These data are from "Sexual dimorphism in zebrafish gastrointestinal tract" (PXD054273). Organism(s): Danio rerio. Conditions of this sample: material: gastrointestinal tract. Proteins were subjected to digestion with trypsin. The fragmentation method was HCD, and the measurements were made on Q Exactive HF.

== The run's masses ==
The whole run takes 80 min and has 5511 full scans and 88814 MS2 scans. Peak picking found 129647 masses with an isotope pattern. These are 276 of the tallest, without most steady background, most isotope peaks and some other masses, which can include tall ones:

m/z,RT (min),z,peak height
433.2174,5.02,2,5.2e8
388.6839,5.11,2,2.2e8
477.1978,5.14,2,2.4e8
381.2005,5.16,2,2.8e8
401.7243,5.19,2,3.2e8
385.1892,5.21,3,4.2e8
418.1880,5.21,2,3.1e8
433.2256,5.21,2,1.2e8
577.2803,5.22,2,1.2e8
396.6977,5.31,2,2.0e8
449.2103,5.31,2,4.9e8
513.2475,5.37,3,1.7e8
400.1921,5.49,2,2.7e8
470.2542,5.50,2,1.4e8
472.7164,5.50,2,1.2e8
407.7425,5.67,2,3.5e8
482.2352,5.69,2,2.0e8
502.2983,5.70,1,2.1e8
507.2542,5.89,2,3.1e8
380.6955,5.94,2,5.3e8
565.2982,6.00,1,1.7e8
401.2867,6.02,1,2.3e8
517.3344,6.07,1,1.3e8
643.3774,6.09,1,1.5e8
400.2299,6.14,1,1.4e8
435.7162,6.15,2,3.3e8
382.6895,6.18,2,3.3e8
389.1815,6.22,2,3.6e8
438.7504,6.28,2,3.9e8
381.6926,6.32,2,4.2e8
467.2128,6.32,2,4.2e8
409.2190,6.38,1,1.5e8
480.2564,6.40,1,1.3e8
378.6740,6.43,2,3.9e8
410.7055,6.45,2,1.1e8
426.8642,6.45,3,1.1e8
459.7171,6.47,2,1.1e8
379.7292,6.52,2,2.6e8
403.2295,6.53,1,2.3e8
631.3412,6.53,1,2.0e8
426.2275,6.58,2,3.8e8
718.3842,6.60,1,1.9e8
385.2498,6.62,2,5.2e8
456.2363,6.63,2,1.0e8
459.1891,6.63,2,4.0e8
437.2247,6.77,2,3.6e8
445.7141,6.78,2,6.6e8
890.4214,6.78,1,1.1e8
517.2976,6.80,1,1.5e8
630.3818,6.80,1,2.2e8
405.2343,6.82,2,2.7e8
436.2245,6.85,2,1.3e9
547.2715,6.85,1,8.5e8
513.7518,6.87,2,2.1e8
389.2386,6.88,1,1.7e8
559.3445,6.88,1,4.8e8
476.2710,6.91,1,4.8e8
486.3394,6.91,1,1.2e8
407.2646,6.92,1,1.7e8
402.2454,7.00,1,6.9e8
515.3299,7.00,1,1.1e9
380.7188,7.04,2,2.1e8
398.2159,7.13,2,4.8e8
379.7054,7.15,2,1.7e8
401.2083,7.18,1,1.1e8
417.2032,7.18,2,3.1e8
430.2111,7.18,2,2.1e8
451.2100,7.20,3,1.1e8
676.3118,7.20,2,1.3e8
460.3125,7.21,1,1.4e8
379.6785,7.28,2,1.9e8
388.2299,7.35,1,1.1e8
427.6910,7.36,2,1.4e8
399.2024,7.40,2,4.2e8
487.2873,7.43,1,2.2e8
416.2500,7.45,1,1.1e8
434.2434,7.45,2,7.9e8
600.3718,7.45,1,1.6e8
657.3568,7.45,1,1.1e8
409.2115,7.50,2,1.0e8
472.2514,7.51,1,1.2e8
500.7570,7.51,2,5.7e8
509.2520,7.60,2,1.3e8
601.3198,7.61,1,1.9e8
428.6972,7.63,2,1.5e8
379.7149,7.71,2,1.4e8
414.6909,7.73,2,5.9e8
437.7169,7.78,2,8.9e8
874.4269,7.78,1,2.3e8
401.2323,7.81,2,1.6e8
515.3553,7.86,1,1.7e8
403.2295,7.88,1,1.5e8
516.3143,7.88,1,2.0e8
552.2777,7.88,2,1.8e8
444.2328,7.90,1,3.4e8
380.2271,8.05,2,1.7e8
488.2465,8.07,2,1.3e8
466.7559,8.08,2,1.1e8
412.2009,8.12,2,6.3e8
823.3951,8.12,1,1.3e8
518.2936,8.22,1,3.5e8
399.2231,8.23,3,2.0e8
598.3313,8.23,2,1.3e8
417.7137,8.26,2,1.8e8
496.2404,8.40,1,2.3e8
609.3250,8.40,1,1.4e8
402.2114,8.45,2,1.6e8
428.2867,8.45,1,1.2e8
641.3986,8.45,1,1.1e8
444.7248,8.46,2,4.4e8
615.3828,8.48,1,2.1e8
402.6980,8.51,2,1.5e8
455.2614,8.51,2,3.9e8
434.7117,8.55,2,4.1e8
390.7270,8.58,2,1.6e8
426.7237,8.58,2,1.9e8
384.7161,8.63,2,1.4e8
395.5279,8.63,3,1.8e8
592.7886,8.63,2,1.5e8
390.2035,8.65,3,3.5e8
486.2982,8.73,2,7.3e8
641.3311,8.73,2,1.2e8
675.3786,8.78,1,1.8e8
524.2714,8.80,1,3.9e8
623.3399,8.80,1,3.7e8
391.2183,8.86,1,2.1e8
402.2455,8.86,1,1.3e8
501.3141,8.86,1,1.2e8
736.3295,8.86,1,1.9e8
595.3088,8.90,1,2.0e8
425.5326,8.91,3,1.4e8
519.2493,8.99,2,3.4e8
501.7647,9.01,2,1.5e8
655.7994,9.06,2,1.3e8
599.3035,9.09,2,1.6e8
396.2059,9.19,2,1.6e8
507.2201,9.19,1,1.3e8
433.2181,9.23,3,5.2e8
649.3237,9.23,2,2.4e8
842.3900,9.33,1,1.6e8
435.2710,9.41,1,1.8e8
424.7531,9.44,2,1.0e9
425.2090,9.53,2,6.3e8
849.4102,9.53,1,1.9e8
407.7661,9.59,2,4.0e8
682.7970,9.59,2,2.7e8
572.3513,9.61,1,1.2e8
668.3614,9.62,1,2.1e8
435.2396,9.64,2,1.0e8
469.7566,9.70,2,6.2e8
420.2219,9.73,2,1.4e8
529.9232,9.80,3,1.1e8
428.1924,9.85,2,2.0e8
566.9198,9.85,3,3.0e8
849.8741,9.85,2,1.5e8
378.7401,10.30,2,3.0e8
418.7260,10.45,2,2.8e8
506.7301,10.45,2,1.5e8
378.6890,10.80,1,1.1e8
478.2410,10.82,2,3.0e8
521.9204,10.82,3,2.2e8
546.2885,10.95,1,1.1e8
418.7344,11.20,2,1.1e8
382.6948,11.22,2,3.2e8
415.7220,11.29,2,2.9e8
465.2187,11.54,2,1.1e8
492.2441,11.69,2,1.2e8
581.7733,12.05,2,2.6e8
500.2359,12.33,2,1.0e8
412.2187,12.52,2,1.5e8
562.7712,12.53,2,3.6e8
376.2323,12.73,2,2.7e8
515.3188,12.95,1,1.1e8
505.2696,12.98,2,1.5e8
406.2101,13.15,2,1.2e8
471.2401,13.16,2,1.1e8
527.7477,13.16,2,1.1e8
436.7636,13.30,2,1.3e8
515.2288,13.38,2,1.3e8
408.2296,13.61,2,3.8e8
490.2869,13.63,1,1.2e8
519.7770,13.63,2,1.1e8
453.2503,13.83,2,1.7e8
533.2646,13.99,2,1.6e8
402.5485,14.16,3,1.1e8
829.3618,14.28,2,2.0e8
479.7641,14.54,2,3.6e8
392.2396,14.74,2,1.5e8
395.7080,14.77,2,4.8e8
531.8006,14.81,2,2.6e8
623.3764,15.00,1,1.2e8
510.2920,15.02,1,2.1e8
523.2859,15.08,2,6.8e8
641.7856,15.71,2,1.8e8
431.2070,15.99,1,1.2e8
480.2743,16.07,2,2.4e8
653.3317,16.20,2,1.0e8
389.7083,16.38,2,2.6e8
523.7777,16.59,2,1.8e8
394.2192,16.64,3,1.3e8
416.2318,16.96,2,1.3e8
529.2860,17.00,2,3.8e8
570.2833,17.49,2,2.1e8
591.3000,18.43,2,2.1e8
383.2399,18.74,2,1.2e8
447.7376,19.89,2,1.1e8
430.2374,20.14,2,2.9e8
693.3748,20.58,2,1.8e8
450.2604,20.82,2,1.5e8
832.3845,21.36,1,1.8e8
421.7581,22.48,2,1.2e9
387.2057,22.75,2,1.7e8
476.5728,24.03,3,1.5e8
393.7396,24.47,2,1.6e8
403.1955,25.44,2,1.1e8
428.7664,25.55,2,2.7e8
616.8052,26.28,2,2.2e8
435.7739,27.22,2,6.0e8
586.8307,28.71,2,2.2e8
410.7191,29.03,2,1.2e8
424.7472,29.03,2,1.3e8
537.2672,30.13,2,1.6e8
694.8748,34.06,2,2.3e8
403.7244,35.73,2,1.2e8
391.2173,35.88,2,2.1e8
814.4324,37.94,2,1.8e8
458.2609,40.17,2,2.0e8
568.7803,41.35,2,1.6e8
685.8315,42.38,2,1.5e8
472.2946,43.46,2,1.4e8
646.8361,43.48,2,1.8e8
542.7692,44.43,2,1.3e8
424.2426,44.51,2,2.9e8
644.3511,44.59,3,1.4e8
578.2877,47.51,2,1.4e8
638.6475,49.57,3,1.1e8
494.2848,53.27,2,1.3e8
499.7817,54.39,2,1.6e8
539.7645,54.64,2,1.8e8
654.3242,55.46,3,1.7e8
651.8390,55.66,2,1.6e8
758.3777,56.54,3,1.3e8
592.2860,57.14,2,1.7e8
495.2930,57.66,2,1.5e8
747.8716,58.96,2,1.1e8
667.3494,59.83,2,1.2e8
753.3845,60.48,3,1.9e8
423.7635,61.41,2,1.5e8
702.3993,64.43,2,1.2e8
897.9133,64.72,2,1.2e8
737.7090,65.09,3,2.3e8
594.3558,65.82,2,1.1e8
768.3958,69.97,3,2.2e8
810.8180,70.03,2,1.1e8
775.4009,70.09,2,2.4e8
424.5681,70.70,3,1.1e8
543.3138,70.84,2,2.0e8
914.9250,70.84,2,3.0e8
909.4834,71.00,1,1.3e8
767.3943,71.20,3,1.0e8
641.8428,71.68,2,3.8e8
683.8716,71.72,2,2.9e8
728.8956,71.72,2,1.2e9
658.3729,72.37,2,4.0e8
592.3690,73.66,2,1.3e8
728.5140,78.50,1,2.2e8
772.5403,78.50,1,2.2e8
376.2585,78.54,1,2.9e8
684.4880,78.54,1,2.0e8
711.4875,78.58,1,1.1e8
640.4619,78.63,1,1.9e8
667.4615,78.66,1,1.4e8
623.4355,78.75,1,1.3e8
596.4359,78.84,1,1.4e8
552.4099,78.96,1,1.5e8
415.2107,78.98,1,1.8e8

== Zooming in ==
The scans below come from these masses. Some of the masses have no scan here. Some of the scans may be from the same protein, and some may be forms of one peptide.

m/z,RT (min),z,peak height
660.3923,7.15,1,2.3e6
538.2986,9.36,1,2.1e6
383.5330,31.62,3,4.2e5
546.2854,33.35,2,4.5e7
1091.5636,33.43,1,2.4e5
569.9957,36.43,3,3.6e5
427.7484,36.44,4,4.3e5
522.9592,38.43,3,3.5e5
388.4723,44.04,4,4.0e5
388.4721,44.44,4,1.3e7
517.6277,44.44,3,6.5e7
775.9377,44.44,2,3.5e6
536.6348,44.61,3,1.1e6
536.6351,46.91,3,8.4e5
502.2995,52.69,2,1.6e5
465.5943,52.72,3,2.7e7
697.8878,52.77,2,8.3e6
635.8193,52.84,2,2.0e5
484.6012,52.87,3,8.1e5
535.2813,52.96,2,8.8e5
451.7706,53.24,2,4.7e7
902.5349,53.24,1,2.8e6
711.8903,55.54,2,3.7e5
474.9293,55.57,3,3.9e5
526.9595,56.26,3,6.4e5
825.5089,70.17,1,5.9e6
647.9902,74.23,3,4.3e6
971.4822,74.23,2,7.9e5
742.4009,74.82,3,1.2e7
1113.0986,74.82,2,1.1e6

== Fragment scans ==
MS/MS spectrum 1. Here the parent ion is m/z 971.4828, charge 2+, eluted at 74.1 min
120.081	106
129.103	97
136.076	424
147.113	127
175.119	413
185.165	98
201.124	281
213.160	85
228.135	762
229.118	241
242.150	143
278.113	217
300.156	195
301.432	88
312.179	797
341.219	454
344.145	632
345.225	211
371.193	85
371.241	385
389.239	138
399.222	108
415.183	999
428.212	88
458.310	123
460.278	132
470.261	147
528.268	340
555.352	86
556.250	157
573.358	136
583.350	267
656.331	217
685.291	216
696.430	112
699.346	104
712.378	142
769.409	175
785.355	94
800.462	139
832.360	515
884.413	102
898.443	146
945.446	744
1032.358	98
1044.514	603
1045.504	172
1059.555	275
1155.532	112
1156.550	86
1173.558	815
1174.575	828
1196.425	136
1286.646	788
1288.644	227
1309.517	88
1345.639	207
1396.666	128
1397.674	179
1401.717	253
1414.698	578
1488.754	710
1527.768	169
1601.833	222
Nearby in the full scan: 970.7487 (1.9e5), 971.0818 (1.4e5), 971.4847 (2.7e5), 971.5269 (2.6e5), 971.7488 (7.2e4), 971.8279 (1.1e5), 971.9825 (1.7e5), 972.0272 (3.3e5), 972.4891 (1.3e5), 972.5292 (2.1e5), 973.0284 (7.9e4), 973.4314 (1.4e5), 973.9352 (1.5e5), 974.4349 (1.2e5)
Proposed peptides:
  DIDALQLEVLFEEDHR, 0.99
From: Lysosomal alpha-glucosidase isoform X1 (gaa2, A0A8M3AXU8)
Assignments:
imm F	120.081
y1	175.119
internal VL-28	185.165
a2	201.124
internal VL	213.160
b2	229.118
internal LQ	242.150
internal IDA	300.156
y2	312.179
b3	344.145
internal QLE	371.193
b4	415.183
internal DALQ	428.212
internal QLEV	470.261
b5	528.268
y4	556.250
b6	656.331
y5	685.291
y11-17^2	699.346
b7	769.409
y6	832.360
b8	898.443
y7	945.446
y8	1044.514
y9-18	1155.532
y9	1173.558
y10	1286.646
y11-17	1397.674
y11	1414.698
y12	1527.768
Probable co-eluting peptide: LNIISNLDC(cam)VNEVIGIR, 2+, precursor 971.53. Ions: b2 228.135, b3 341.219, y3 345.225, y4 458.310, y7 800.462, y12 1401.717, y13 1488.754, y14 1601.833

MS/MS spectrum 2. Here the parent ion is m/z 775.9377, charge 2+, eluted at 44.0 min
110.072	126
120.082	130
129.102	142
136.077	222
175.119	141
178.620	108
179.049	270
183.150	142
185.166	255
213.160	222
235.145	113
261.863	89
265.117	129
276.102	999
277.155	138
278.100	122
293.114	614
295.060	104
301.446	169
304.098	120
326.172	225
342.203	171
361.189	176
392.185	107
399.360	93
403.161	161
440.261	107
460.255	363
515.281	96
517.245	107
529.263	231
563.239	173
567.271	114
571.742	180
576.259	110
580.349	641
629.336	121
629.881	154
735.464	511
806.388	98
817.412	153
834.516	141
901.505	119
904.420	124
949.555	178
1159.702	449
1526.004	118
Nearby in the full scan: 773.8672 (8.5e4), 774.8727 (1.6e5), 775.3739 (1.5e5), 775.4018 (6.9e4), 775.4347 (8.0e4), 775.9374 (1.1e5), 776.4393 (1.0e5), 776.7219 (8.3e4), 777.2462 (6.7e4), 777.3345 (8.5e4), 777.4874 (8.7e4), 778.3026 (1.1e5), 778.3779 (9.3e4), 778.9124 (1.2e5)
Proposed peptides:
  YEVPIDVPVVHKR, 0.99
From: Lysosomal alpha-glucosidase isoform X1 (gaa2, A0A8M3AXU8)
Assignments:
imm H	110.072
imm Y	136.077
y1	175.119
a2	265.117
b2	293.114
internal EVP	326.172
b3	392.185
y10^2	580.349
y11^2	629.881
y6	735.464
y7	834.516
y8	949.555
y10	1159.702

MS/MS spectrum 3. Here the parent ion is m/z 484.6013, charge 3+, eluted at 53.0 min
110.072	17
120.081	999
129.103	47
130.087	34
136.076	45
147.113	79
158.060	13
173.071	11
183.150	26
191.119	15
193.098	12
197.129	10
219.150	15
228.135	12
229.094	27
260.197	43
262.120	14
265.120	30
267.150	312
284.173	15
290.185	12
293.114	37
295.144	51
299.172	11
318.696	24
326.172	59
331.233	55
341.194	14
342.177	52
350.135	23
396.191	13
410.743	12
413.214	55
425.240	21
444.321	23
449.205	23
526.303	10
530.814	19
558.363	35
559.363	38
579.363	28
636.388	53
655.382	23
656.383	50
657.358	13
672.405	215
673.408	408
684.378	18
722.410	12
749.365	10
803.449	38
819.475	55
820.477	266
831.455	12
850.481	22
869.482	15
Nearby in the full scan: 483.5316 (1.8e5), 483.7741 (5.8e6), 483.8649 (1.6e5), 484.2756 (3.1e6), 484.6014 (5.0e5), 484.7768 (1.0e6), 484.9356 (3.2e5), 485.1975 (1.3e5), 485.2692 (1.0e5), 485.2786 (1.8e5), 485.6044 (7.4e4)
Proposed peptides:
  YEVPIDVPVVH(cam)K, 0.30
  YEVPID(cam)VPVVHK, 0.10
From: Lysosomal alpha-glucosidase isoform X1 (gaa2, A0A8M3AXU8), if the peptide is right
Assignments for the first candidate:
imm H	110.072
y1-18	129.103
y1-17	130.087
imm Y	136.076
y1	147.113
a2	265.120
b2	293.114
y5^2	318.696
y2	341.194
y9^2	530.814
y5	636.388
y7	850.481

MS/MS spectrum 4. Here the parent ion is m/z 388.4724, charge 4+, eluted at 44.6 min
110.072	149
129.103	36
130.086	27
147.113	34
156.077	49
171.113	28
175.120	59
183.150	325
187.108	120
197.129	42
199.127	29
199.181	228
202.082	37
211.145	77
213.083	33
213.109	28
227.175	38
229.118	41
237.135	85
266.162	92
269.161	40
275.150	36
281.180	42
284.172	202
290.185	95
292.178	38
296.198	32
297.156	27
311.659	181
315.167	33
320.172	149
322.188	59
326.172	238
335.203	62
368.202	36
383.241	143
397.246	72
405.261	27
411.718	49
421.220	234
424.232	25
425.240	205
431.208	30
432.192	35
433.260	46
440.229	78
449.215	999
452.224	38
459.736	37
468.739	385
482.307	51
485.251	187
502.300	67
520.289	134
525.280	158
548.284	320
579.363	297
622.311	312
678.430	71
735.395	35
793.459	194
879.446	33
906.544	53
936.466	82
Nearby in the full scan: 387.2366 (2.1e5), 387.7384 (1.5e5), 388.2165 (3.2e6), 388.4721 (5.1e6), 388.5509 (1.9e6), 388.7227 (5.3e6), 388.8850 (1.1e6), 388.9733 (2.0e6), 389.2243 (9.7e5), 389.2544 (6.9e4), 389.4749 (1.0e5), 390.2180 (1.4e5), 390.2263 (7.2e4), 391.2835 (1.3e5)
Proposed peptides:
  RYEVPIDVPVVHK, 0.99
From: Lysosomal alpha-glucosidase isoform X1 (gaa2, A0A8M3AXU8)
Assignments:
imm H	110.072
y1-18	129.103
y1-17	130.086
y1	147.113
internal PI-28	183.150
internal VP	197.129
internal PI	211.145
internal EV	229.118
internal VH	237.135
y2-18	266.162
y2	284.172
y5^2	290.185
a2	292.178
internal VPV	296.198
b2	320.172
internal EVP	326.172
y9^3	335.203
y3	383.241
a3	421.220
internal VPID	425.240
b3-18	431.208
b3-17	432.192
internal PVVH	433.260
b3	449.215
y4	482.307
y9^2	502.300
a4	520.289
b4	548.284
y5	579.363
y6	678.430
y7	793.459
y8	906.544

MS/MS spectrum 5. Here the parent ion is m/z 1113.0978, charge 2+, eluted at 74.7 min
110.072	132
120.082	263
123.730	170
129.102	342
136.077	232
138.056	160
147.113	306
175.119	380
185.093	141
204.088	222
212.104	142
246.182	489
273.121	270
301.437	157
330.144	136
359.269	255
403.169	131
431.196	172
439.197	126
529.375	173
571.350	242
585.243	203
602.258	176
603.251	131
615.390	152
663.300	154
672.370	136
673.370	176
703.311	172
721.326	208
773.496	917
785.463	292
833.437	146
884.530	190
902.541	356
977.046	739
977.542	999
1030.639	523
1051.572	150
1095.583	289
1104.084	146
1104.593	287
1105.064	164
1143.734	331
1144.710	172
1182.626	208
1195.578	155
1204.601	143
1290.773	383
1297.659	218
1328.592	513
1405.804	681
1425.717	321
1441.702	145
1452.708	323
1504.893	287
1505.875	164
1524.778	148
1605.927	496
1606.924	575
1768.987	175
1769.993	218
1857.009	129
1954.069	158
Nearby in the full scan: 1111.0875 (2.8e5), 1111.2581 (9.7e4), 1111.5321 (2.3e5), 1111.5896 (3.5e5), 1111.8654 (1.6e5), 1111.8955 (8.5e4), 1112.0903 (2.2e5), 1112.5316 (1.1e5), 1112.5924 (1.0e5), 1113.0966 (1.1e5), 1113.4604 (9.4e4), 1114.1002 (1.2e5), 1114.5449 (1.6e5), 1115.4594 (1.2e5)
Proposed peptides:
  ASNPSYTVDFIKEPFGLIVK, 0.99
From: Lysosomal alpha-glucosidase isoform X1 (gaa2, A0A8M3AXU8)
Assignments:
imm F	120.082
y1-18	129.102
imm Y	136.077
y1	147.113
internal PS	185.093
internal NP	212.104
y2	246.182
b3	273.121
y3	359.269
internal EPFG	431.196
b5-18	439.197
y5	529.375
b6-18	602.258
b6-17	603.251
internal PSYTVD	663.300
b7-18	703.311
b7	721.326
y7	773.496
y8-18	884.530
y8	902.541
y17^2	977.046
y17^2 isotope	977.542
y9	1030.639
parent-18^2	1104.084
parent-17^2	1104.593
y10	1143.734
b11	1195.578
y11	1290.773
y12	1405.804
b13	1452.708
y13	1504.893
y14	1605.927
y14 isotope	1606.924
y15	1768.987
y15 isotope	1769.993

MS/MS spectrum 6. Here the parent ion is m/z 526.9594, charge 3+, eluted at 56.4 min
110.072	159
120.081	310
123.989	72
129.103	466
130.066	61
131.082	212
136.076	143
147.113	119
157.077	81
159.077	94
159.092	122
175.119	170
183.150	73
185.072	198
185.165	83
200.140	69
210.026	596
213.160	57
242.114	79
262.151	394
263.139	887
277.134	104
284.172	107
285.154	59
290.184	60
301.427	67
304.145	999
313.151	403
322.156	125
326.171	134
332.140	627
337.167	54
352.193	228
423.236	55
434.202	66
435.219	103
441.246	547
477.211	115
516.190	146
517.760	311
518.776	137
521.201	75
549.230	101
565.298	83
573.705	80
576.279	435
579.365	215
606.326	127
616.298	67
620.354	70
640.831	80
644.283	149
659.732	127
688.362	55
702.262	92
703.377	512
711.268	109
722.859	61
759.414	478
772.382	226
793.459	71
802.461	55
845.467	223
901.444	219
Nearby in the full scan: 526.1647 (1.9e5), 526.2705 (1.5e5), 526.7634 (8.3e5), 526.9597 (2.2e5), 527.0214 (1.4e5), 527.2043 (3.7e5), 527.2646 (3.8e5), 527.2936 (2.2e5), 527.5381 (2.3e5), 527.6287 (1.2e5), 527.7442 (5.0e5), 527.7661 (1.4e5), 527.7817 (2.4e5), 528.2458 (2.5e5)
Proposed peptides:
  (fo)-RYEVPIDVPVVHK, 0.35
From: Lysosomal alpha-glucosidase isoform X1 (gaa2, A0A8M3AXU8), if the peptide is right
Assignments:
imm H	110.072
y1-18	129.103
imm Y	136.076
y1	147.113
y2	284.172
y5^2	290.184
b5^2	337.167
b3	477.211
b4	576.279
y5	579.365
y7	793.459
b7	901.444

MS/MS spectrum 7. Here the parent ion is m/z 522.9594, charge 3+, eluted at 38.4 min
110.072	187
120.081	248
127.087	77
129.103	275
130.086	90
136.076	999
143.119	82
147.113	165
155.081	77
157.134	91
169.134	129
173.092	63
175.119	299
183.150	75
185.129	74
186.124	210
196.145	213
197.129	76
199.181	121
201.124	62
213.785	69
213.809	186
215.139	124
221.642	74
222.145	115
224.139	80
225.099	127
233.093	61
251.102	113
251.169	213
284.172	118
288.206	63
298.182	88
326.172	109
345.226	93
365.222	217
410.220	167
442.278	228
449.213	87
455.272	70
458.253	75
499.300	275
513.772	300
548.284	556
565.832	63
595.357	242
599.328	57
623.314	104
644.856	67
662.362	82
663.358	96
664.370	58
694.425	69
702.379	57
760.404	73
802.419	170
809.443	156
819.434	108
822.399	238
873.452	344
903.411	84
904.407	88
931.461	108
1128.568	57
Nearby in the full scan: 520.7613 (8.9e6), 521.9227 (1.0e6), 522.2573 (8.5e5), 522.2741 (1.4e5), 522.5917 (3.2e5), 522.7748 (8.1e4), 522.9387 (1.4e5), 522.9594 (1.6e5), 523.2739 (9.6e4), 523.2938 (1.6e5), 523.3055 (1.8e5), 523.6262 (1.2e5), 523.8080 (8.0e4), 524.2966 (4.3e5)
Compared with scan 4, the neutral mass is about 16.00 Da heavier. The peaks in common include scan 4's b3, b4, y1 and y2. Moved by the same mass, divided by the ion's charge: scan 4's y5 to 595.357, y5^2 to 298.182, y6 to 694.425.
Proposed peptides:
  RYEVPIDVP(ox)VVHK, 0.70
From: Lysosomal alpha-glucosidase isoform X1 (gaa2, A0A8M3AXU8), if the peptide is right
Assignments:
imm H	110.072
y1-18	129.103
y1-17	130.086
imm Y	136.076
y1	147.113
y2	284.172
y5^2	298.182
internal EVP	326.172
b3	449.213
b4	548.284
y5	595.357
y6	694.425
b7	873.452

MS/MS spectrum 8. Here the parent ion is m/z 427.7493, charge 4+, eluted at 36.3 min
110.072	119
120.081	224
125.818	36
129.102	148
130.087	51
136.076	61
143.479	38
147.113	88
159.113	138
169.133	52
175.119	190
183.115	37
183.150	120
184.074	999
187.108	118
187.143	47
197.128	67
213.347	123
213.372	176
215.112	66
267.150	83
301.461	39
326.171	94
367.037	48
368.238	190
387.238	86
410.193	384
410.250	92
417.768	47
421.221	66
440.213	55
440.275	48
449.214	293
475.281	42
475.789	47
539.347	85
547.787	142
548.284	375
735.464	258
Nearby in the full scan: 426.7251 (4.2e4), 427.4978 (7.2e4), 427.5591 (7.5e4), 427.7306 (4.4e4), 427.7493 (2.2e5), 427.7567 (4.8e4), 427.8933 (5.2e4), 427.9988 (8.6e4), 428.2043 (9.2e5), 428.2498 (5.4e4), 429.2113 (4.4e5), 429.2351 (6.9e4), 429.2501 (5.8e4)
Proposed peptides:
  RYEVPIDVPVVHKR as its M+1 isotope, 0.99
From: Lysosomal alpha-glucosidase isoform X1 (gaa2, A0A8M3AXU8)
Assignments:
imm H	110.072
imm Y	136.076
y1	175.119
internal EVP	326.171
y6^2	368.238
y10^3	387.238
y7^2	417.768
a3	421.221
y3	440.275
b3	449.214
y8^2	475.281
y4	539.347
b4	548.284
y6	735.464

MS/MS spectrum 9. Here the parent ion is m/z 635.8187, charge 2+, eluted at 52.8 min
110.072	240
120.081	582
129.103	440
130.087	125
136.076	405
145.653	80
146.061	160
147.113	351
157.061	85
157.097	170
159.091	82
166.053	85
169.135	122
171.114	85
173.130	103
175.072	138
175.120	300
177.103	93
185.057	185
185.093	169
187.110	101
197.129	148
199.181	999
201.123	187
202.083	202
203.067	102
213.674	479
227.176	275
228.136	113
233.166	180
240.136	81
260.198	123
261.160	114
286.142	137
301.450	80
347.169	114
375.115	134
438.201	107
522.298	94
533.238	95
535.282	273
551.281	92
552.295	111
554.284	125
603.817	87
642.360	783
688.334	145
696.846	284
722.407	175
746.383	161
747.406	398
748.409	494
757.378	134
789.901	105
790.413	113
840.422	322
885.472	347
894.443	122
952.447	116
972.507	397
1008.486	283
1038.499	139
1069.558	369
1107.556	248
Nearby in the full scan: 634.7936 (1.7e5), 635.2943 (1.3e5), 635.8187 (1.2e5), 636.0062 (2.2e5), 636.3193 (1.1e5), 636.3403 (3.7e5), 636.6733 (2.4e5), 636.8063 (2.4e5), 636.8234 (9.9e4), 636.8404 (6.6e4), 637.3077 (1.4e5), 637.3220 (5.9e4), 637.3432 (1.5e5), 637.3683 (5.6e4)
Proposed peptides:
  SNPSYTVDFIK, 0.99
From: Lysosomal alpha-glucosidase isoform X1 (gaa2, A0A8M3AXU8)
Assignments:
imm F	120.081
y1-18	129.103
y1-17	130.087
imm Y	136.076
y1	147.113
b2-17	185.057
b2	202.083
y2	260.198
y4	522.298
y9^2	535.282
y6	722.407
y7	885.472
y8	972.507
y9	1069.558

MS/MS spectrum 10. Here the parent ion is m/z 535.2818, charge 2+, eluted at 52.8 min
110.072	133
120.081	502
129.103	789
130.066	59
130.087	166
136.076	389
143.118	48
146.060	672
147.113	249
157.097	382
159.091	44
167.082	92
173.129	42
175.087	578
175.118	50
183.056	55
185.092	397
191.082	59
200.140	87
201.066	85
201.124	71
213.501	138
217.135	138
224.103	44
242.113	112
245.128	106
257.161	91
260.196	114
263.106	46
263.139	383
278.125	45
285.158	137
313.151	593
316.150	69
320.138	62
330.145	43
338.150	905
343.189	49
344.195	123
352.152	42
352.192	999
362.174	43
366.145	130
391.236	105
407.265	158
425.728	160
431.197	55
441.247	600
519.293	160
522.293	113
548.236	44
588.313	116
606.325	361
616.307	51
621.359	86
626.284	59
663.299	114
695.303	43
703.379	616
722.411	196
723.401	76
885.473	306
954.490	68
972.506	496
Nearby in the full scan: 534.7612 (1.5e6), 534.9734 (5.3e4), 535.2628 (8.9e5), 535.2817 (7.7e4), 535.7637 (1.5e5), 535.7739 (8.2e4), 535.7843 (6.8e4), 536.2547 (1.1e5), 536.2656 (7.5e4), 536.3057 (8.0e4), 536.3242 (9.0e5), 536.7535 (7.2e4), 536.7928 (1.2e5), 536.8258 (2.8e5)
Compared with scan 9, this peptide measures about 201.07 Da lighter. The peaks in common include scan 9's y1, y2, y4, y6, y7 and y8.
Proposed peptides:
  PSYTVDFIK, 0.99
From: Lysosomal alpha-glucosidase isoform X1 (gaa2, A0A8M3AXU8)
Assignments:
imm F	120.081
y1-18	129.103
y1-17	130.087
imm Y	136.076
y1	147.113
a2	157.097
b2-18	167.082
b2	185.092
y2	260.196
internal TVD	316.150
b3-18	330.145
internal SYT	352.152
internal VDF	362.174
y3	407.265
b4-18	431.197
y4	522.293
y5	621.359
b6	663.299
y6	722.411
y7	885.473
y8-18	954.490
y8	972.506

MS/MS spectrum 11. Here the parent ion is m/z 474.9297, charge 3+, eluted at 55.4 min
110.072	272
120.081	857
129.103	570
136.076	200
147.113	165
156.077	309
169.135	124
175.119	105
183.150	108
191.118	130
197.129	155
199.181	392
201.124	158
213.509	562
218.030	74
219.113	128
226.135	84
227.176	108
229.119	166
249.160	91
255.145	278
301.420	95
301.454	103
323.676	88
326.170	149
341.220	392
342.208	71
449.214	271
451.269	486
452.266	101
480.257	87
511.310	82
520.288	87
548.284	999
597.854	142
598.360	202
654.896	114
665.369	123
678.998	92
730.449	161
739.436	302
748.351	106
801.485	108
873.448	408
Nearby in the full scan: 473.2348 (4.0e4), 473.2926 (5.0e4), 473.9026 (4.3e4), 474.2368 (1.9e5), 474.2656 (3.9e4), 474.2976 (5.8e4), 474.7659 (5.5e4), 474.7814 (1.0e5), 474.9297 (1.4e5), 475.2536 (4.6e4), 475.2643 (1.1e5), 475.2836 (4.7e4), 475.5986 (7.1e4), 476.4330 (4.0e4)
Relative to scan 4, this peptide measures about 128.09 Da lighter. The peaks in common include scan 4's b3 and b4. Moved by the same mass, divided by the ion's charge: scan 4's y2 to 156.077 (y1 here), y3 to 255.145 (y2 here), y5 to 451.269 (y4 here), y5^2 to 226.135 (y4^2 here), y7 to 665.369 (y6 here).
Proposed peptides:
  RYEVPIDVPVVH, 0.99
From: Lysosomal alpha-glucosidase isoform X1 (gaa2, A0A8M3AXU8)
Assignments:
imm H	110.072
imm Y	136.076
y1	156.077
y4^2	226.135
y2	255.145
internal EVP	326.170
b3	449.214
y4	451.269
a4	520.288
b4	548.284
y6	665.369
b7	873.448

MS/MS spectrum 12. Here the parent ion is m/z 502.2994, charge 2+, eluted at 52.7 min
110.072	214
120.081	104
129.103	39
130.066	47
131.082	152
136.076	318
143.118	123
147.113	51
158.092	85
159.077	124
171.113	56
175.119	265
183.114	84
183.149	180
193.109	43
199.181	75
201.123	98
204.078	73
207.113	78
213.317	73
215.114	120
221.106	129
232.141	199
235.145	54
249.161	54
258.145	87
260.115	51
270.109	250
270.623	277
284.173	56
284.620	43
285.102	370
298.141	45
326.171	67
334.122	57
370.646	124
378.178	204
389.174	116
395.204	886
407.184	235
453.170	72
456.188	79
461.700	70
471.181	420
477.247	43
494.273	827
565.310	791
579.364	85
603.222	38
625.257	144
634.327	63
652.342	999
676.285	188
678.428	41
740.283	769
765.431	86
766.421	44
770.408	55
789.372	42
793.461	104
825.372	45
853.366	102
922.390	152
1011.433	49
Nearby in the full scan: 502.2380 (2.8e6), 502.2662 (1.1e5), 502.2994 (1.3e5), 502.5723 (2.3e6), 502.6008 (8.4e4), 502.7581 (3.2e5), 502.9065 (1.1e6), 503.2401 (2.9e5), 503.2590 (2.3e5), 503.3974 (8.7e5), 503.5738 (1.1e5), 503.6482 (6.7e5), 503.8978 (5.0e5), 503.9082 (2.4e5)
Relative to scan 4, the neutral mass is about 547.28 Da lighter. Shared peaks include that scan's y1, y2, y5, y6 and y7.
Proposed peptides:
  PIDVPVVHK, 0.50
From: Lysosomal alpha-glucosidase isoform X1 (gaa2, A0A8M3AXU8), if the peptide is right
Assignments:
imm H	110.072
y1-18	129.103
y1	147.113
a2	183.149
y2	284.173
b3	326.171
y5	579.364
y6	678.428
y7	793.461

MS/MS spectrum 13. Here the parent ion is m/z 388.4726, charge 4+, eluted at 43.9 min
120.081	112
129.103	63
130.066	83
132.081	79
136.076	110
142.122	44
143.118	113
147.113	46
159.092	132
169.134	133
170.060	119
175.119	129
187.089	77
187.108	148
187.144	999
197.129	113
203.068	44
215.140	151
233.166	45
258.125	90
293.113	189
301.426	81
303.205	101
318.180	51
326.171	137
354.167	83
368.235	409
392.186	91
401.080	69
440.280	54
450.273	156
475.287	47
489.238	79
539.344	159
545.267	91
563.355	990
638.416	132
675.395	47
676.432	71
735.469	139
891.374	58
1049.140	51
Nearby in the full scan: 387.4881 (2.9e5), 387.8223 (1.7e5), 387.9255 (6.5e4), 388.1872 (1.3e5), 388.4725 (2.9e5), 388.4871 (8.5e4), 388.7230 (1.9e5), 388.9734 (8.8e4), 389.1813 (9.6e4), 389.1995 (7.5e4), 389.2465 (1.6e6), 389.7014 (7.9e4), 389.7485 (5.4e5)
The same neutral mass as scan 2, at another charge and at about the same time. The peaks in common include that scan's b2, b3, y1 and y6.
Proposed peptides:
  YEVPIDVPVVHKR, 0.99
From: Lysosomal alpha-glucosidase isoform X1 (gaa2, A0A8M3AXU8)
Assignments:
imm Y	136.076
y1	175.119
b2	293.113
y6^2	368.235
b3	392.186
y3	440.280
y8^2	475.287
b4	489.238
y4	539.344
y5	638.416
y6	735.469

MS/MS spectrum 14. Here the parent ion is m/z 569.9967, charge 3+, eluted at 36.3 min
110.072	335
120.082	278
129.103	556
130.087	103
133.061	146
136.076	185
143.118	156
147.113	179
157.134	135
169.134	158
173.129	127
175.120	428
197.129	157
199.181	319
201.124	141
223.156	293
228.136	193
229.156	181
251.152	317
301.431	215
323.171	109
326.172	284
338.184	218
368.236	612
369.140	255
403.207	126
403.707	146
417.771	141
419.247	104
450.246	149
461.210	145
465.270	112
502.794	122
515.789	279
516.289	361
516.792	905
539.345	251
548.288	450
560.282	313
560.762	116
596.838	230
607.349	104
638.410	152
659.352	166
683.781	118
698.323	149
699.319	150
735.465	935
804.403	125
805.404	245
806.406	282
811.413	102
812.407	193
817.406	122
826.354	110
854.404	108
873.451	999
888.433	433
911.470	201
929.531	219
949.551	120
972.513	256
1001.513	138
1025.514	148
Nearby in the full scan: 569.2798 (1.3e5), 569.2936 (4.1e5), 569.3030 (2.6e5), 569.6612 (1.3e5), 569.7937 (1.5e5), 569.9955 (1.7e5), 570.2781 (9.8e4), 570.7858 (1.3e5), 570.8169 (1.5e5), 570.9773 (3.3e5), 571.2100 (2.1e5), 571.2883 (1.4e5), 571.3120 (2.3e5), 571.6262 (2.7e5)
Proposed peptides:
  RYEVPIDVPVVHKR as its M+1 isotope, 0.98
From: Lysosomal alpha-glucosidase isoform X1 (gaa2, A0A8M3AXU8)
Assignments:
imm H	110.072
imm Y	136.076
y1	175.120
b5^2	323.171
internal EVP	326.172
y6^2	368.236
y7^2	417.771
y4	539.345
b4	548.288
y5	638.410
y6	735.465
b7	873.451
y8	949.551
b8	972.513

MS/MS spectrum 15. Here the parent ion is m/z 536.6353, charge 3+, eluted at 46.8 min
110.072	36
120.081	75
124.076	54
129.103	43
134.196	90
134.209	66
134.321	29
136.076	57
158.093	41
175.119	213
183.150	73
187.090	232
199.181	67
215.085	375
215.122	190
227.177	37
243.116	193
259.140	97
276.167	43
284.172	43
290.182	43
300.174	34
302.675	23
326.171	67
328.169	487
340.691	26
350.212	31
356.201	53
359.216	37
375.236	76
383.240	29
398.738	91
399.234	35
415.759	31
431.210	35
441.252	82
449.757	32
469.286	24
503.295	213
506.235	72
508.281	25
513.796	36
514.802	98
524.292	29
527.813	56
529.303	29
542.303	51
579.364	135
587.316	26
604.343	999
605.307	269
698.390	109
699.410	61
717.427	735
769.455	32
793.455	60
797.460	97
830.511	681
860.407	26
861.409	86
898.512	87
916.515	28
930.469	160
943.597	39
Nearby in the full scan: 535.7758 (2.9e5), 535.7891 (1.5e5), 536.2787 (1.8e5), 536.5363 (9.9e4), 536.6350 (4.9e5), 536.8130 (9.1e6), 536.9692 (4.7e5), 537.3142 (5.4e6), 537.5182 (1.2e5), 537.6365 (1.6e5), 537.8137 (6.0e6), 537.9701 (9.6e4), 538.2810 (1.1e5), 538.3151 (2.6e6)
Proposed peptides:
  RYE(cam)VPIDVPVVHK, 0.30
  (cam)-RYEVPIDVPVVHK, 0.10
From: Lysosomal alpha-glucosidase isoform X1 (gaa2, A0A8M3AXU8), if the peptide is right
Assignments for the first candidate:
imm H	110.072
y1-18	129.103
imm Y	136.076
y2	284.172
y5^2	290.182
y3	383.240
b3	506.235
y5	579.364
b4	605.307
y7	793.455
b7	930.469

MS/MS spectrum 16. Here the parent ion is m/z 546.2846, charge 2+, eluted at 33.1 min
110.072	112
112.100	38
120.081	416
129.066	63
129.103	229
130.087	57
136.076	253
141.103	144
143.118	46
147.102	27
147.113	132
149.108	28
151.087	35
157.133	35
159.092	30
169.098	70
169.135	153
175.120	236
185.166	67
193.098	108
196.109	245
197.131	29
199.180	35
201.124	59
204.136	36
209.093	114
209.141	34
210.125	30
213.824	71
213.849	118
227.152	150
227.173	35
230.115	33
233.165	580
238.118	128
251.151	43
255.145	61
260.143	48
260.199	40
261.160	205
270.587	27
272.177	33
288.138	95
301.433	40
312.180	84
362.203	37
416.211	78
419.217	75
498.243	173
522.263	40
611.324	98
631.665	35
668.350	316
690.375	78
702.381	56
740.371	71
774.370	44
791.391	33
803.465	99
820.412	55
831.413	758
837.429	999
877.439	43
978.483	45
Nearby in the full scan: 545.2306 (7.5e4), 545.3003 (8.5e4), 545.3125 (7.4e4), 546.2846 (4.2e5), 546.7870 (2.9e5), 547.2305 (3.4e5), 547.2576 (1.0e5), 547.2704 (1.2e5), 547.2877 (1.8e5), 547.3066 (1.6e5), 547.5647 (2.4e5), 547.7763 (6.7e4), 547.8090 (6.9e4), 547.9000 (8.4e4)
Proposed peptides:
  FIYGLGEHR, 0.99
From: Lysosomal alpha-glucosidase isoform X1 (gaa2, A0A8M3AXU8)
Assignments:
imm H	110.072
imm F	120.081
imm Y	136.076
y1	175.120
a2	233.165
b2	261.160
y2	312.180
y7^2	416.211
y4	498.243
y5	611.324
y6	668.350
y7	831.413

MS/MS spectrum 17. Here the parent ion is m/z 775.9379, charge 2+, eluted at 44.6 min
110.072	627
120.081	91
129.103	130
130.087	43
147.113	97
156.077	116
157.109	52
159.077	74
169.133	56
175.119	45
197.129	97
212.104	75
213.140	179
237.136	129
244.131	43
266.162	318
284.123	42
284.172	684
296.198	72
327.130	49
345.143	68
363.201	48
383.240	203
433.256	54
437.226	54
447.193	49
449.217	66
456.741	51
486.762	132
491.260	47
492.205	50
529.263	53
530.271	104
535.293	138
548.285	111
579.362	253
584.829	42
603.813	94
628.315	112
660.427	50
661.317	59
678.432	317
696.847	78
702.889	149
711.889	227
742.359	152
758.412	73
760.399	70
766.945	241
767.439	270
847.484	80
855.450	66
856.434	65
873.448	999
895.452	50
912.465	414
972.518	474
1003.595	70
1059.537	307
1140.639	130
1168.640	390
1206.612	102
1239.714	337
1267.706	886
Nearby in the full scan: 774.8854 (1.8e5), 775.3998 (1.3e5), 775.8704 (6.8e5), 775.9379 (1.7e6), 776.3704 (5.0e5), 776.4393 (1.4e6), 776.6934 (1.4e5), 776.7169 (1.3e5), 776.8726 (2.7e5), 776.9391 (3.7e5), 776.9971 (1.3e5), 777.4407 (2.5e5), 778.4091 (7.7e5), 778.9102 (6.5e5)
Same neutral mass as scan 4, in a different charge state and at about the same time. The peaks in common include that scan's b3, b4, y1, y2, y3, y5 and y6.
Proposed peptides:
  RYEVPIDVPVVHK, 0.99
From: Lysosomal alpha-glucosidase isoform X1 (gaa2, A0A8M3AXU8)
Assignments:
imm H	110.072
y1-18	129.103
y1-17	130.087
y1	147.113
internal VP-28	169.133
internal VP	197.129
internal VH	237.136
y2-18	266.162
y2	284.172
internal VPV	296.198
y3	383.240
internal PVVH	433.256
b7^2	437.226
b3	449.217
b8^2	486.762
b4-18	530.271
b9^2	535.293
b4	548.285
y5	579.362
b10^2	584.829
b5-17	628.315
y6	678.432
b12^2	702.889
b6	758.412
parent-18^2	766.945
b7	873.448
b8	972.518
y9	1003.595
a10	1140.639
b10	1168.640
a11	1239.714
b11	1267.706
Probable co-eluting peptide: GTADFFGLNHQTSR, 2+, precursor 775.87. Ions: b2 159.077, y1 175.119, b4 345.143, y3 363.201, y4 491.260, y6 742.359, y7 855.450, y8 912.465, y9 1059.537, y10 1206.612

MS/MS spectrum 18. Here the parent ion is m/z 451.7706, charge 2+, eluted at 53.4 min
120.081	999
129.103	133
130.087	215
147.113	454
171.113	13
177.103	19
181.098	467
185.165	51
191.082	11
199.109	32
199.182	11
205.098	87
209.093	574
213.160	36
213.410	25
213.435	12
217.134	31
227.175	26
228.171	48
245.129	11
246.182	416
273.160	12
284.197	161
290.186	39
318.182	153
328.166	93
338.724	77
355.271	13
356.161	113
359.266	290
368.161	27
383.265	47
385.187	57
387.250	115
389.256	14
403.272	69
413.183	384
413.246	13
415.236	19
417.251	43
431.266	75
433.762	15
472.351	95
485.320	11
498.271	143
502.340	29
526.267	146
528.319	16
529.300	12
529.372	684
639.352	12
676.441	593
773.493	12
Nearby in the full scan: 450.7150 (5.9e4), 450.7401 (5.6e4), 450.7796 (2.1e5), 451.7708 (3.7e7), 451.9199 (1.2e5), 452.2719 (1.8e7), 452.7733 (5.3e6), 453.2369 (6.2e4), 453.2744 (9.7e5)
Against scan 5, this peptide measures about 1322.65 Da lighter. Shared peaks include scan 5's y1, y2, y3, y5 and y7.
Proposed peptides:
  EPFGLIVK, 0.99
From: Lysosomal alpha-glucosidase isoform X1 (gaa2, A0A8M3AXU8)
Assignments:
imm F	120.081
y1-18	129.103
y1-17	130.087
y1	147.113
internal GL	171.113
internal FG-28	177.103
internal IV-28	185.165
a2	199.109
internal LI-28	199.182
internal FG	205.098
b2-18	209.093
internal IV	213.160
internal PF-28	217.134
internal LI	227.175
y2-18	228.171
internal PF	245.129
y2	246.182
internal GLI	284.197
internal FGL	318.182
y6^2	338.724
b3-18	356.161
y3	359.266
internal GLIV	383.265
y7^2	387.250
b4-18	413.183
internal PFGL	415.236
internal FGLI	431.266
y4	472.351
b5-18	526.267
internal PFGLI	528.319
y5	529.372
b6-18	639.352
y6	676.441
y7	773.493

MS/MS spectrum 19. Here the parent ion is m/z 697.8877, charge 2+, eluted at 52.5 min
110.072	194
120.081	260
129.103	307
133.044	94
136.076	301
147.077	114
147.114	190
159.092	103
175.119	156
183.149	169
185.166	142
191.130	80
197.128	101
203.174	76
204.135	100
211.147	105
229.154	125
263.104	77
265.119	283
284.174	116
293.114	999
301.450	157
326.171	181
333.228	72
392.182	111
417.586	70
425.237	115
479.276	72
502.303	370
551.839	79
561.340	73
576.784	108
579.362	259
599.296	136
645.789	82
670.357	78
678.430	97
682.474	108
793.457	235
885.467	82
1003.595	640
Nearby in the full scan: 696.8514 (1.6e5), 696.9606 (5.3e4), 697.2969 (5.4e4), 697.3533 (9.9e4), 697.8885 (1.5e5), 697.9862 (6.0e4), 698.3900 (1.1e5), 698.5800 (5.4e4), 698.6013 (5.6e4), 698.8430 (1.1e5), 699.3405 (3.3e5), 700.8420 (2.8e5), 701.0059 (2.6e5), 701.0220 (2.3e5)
Relative to scan 4, this peptide measures about 156.10 Da lighter. The peaks in common include that scan's y1, y2, y5, y6, y7 and y9^2. Moved by the same mass: scan 4's b3 to 293.114 (b2 here), b4 to 392.182 (b3 here).
Proposed peptides:
  YEVPIDVPVVHK, 0.99
From: Lysosomal alpha-glucosidase isoform X1 (gaa2, A0A8M3AXU8)
Assignments:
imm H	110.072
y1-18	129.103
imm Y	136.076
y1	147.114
internal PI-28	183.149
internal VP	197.128
internal PI	211.147
a2	265.119
y2	284.174
b2	293.114
internal EVP	326.171
b3	392.182
internal VPID	425.237
y9^2	502.303
y10^2	551.839
y5	579.362
y6	678.430
y7	793.457
y9	1003.595

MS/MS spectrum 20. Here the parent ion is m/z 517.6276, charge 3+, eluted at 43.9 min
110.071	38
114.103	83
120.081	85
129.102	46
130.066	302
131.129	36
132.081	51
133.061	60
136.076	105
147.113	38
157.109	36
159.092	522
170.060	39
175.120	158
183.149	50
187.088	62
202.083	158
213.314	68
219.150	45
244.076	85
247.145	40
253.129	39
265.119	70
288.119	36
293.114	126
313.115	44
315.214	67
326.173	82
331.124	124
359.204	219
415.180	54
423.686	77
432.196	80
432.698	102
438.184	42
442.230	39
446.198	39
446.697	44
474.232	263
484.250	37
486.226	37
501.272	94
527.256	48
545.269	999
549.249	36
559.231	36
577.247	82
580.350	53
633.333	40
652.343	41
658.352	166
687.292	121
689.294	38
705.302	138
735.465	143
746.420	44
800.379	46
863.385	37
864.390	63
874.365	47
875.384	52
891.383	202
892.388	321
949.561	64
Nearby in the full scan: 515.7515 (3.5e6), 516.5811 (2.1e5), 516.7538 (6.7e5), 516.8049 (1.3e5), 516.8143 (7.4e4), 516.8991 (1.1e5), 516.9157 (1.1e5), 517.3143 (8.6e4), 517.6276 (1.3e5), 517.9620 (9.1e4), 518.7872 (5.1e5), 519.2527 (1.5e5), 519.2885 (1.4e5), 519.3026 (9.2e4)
Same neutral mass as scan 2, in a different charge state and at about the same time. Recurring here: that scan's b2, y1, y6, y8 and y10^2.
Proposed peptides:
  YEVPIDVPVVHKR, 0.90
From: Lysosomal alpha-glucosidase isoform X1 (gaa2, A0A8M3AXU8)
Assignments:
imm H	110.071
imm Y	136.076
y1-18	157.109
y1	175.120
a2	265.119
b2	293.114
y10^2	580.350
y6	735.465
y8	949.561

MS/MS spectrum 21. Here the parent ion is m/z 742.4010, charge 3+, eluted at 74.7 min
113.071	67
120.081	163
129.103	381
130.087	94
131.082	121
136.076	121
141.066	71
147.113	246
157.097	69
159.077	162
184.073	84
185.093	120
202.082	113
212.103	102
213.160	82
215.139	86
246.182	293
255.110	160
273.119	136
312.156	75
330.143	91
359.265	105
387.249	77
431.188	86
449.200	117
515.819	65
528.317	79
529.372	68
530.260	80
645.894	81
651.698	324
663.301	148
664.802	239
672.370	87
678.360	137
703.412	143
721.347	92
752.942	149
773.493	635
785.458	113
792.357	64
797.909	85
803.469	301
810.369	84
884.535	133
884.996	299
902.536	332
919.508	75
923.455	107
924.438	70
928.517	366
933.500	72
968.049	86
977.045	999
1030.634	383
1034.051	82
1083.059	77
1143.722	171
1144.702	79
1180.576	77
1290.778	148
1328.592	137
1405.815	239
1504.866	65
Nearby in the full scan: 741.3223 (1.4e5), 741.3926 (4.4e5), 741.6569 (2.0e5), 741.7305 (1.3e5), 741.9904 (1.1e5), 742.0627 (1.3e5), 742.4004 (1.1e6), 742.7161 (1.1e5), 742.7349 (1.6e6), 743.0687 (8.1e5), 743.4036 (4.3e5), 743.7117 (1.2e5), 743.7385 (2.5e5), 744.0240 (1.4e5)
Same neutral mass as scan 5, in a different charge state and at about the same time. Shared peaks include scan 5's y7, y8, y9, y10, y11, y12, y13 and y17^2.
Proposed peptides:
  ASNPSYTVDFIKEPFGLIVK, 0.99
From: Lysosomal alpha-glucosidase isoform X1 (gaa2, A0A8M3AXU8)
Assignments:
imm F	120.081
y1-18	129.103
y1-17	130.087
a2	131.082
imm Y	136.076
b2-18	141.066
y1	147.113
internal PS-28	157.097
b2	159.077
internal SN-18	184.073
internal PS	185.093
internal SN	202.082
internal NP	212.103
internal IV	213.160
y2	246.182
b3-18	255.110
b3	273.119
y3	359.265
y7^2	387.249
internal PSYT	449.200
y9^2	515.819
internal PFGLI	528.317
y5	529.372
y11^2	645.894
y17^3	651.698
internal PSYTVD	663.301
y12^2	703.412
y13^2	752.942
y7	773.493
y14^2	803.469
y8-18	884.535
y15^2	884.996
y8	902.536
y16-18^2	919.508
y16^2	928.517
y17-18^2	968.049
y17^2	977.045
y9	1030.634
y18^2	1034.051
y10	1143.722
y11	1290.778
y12	1405.815
y13	1504.866

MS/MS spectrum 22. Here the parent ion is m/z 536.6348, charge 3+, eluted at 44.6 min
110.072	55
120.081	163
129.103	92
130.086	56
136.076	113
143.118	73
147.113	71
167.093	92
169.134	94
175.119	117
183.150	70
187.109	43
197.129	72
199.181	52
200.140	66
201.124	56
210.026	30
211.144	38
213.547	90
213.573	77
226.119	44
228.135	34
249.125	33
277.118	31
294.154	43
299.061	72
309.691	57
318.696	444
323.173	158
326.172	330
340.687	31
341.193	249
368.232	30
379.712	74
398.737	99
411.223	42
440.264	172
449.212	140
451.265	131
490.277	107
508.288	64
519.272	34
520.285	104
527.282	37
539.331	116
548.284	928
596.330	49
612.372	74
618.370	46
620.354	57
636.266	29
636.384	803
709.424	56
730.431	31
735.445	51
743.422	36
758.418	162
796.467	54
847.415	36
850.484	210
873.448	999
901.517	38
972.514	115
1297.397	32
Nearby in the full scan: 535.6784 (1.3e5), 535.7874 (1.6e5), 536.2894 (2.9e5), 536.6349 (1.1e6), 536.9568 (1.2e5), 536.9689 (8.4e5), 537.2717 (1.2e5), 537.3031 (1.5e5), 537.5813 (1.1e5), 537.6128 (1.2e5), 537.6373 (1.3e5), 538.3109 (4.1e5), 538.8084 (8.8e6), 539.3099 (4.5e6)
Against scan 17, this peptide measures about 57.02 Da heavier. Shared peaks include that scan's b3, b4, b6, b7, b8 and y1. Moved by the same mass: scan 17's y2 to 341.193, y3 to 440.264, y5 to 636.384, y6 to 735.445.
Proposed peptides:
  RYEVPIDVPVVH(cam)K, 0.90
From: Lysosomal alpha-glucosidase isoform X1 (gaa2, A0A8M3AXU8)
Assignments:
imm H	110.072
y1-18	129.103
y1-17	130.086
imm Y	136.076
y1	147.113
internal VP-28	169.134
internal PI-28	183.150
internal VP	197.129
internal PI	211.144
internal VH(cam)	294.154
y5^2	318.696
b5^2	323.173
internal EVP	326.172
y2	341.193
y6^2	368.232
b6^2	379.712
internal DVPV	411.223
y3	440.264
b3	449.212
internal PVVH(cam)	490.277
a4	520.285
y4	539.331
b4	548.284
y5	636.384
y6	735.445
b6	758.418
y7	850.484
b7	873.448
b8	972.514

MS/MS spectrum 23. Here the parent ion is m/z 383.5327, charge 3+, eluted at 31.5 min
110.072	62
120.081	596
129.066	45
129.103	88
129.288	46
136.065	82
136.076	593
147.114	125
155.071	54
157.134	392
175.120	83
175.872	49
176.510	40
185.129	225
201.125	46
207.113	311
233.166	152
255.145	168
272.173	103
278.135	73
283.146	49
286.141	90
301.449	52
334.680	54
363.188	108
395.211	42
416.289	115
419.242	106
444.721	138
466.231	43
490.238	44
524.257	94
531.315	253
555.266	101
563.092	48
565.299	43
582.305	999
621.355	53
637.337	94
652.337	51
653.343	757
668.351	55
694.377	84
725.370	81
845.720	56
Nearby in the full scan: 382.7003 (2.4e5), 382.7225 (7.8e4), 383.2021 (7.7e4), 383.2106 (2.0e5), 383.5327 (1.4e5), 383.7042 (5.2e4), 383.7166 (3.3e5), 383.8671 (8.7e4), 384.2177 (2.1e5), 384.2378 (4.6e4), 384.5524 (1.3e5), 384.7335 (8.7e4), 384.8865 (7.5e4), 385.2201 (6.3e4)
Proposed peptides:
  FIYGLGEH(cam)R, 0.50
  FIYGLGE(cam)HR, 0.25
From: Lysosomal alpha-glucosidase isoform X1 (gaa2, A0A8M3AXU8), if the peptide is right
Assignments for the first candidate:
imm H	110.072
imm F	120.081
imm Y	136.076
y1	175.120
a2	233.166
y4^2	278.135
y5^2	334.680
y6^2	363.188
y7^2	444.721
y4	555.266
y5	668.351
y6	725.370

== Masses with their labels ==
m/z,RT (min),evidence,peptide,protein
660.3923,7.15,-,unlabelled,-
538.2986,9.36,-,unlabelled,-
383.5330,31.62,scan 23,FIYGLGEH(cam)R (only a guess),"gaa2, if the peptide is right"
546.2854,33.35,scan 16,FIYGLGEHR,gaa2
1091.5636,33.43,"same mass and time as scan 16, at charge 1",FIYGLGEHR,gaa2
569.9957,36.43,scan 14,RYEVPIDVPVVHKR as its M+1 isotope,gaa2
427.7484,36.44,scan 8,RYEVPIDVPVVHKR as its M+1 isotope,gaa2
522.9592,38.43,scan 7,RYEVPIDVP(ox)VVHK (uncertain),"gaa2, if the peptide is right"
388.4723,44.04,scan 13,YEVPIDVPVVHKR,gaa2
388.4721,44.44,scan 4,RYEVPIDVPVVHK,gaa2
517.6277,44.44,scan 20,YEVPIDVPVVHKR,gaa2
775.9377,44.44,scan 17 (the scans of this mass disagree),RYEVPIDVPVVHK,gaa2
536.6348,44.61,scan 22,RYEVPIDVPVVH(cam)K,gaa2
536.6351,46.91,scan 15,RYE(cam)VPIDVPVVHK (only a guess),"gaa2, if the peptide is right"
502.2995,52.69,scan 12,PIDVPVVHK (uncertain),"gaa2, if the peptide is right"
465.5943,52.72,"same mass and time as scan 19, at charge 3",YEVPIDVPVVHK,gaa2
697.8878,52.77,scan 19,YEVPIDVPVVHK,gaa2
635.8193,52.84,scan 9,SNPSYTVDFIK,gaa2
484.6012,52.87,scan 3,YEVPIDVPVVH(cam)K (only a guess),"gaa2, if the peptide is right"
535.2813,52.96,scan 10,PSYTVDFIK,gaa2
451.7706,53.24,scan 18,EPFGLIVK,gaa2
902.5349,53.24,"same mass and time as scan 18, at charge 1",EPFGLIVK,gaa2
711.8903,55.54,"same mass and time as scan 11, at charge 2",RYEVPIDVPVVH,gaa2
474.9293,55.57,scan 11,RYEVPIDVPVVH,gaa2
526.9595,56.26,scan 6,(fo)-RYEVPIDVPVVHK (only a guess),"gaa2, if the peptide is right"
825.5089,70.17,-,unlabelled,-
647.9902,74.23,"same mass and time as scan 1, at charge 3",DIDALQLEVLFEEDHR,gaa2
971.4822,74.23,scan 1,DIDALQLEVLFEEDHR,gaa2
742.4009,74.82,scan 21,ASNPSYTVDFIKEPFGLIVK,gaa2
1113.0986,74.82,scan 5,ASNPSYTVDFIKEPFGLIVK,gaa2

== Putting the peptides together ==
- Scans 1, 2, 4, 5, 8, 9, 10, 11, 13, 14, 16, 17, 18, 19, 20, 21 and 22: 11 peptides of Lysosomal alpha-glucosidase isoform X1 (gaa2, A0A8M3AXU8). These scans cover residues 195-210, 222-255 and 288-296 of its 966 residues. Scans 3, 6, 7, 12, 15 and 23 may belong here too.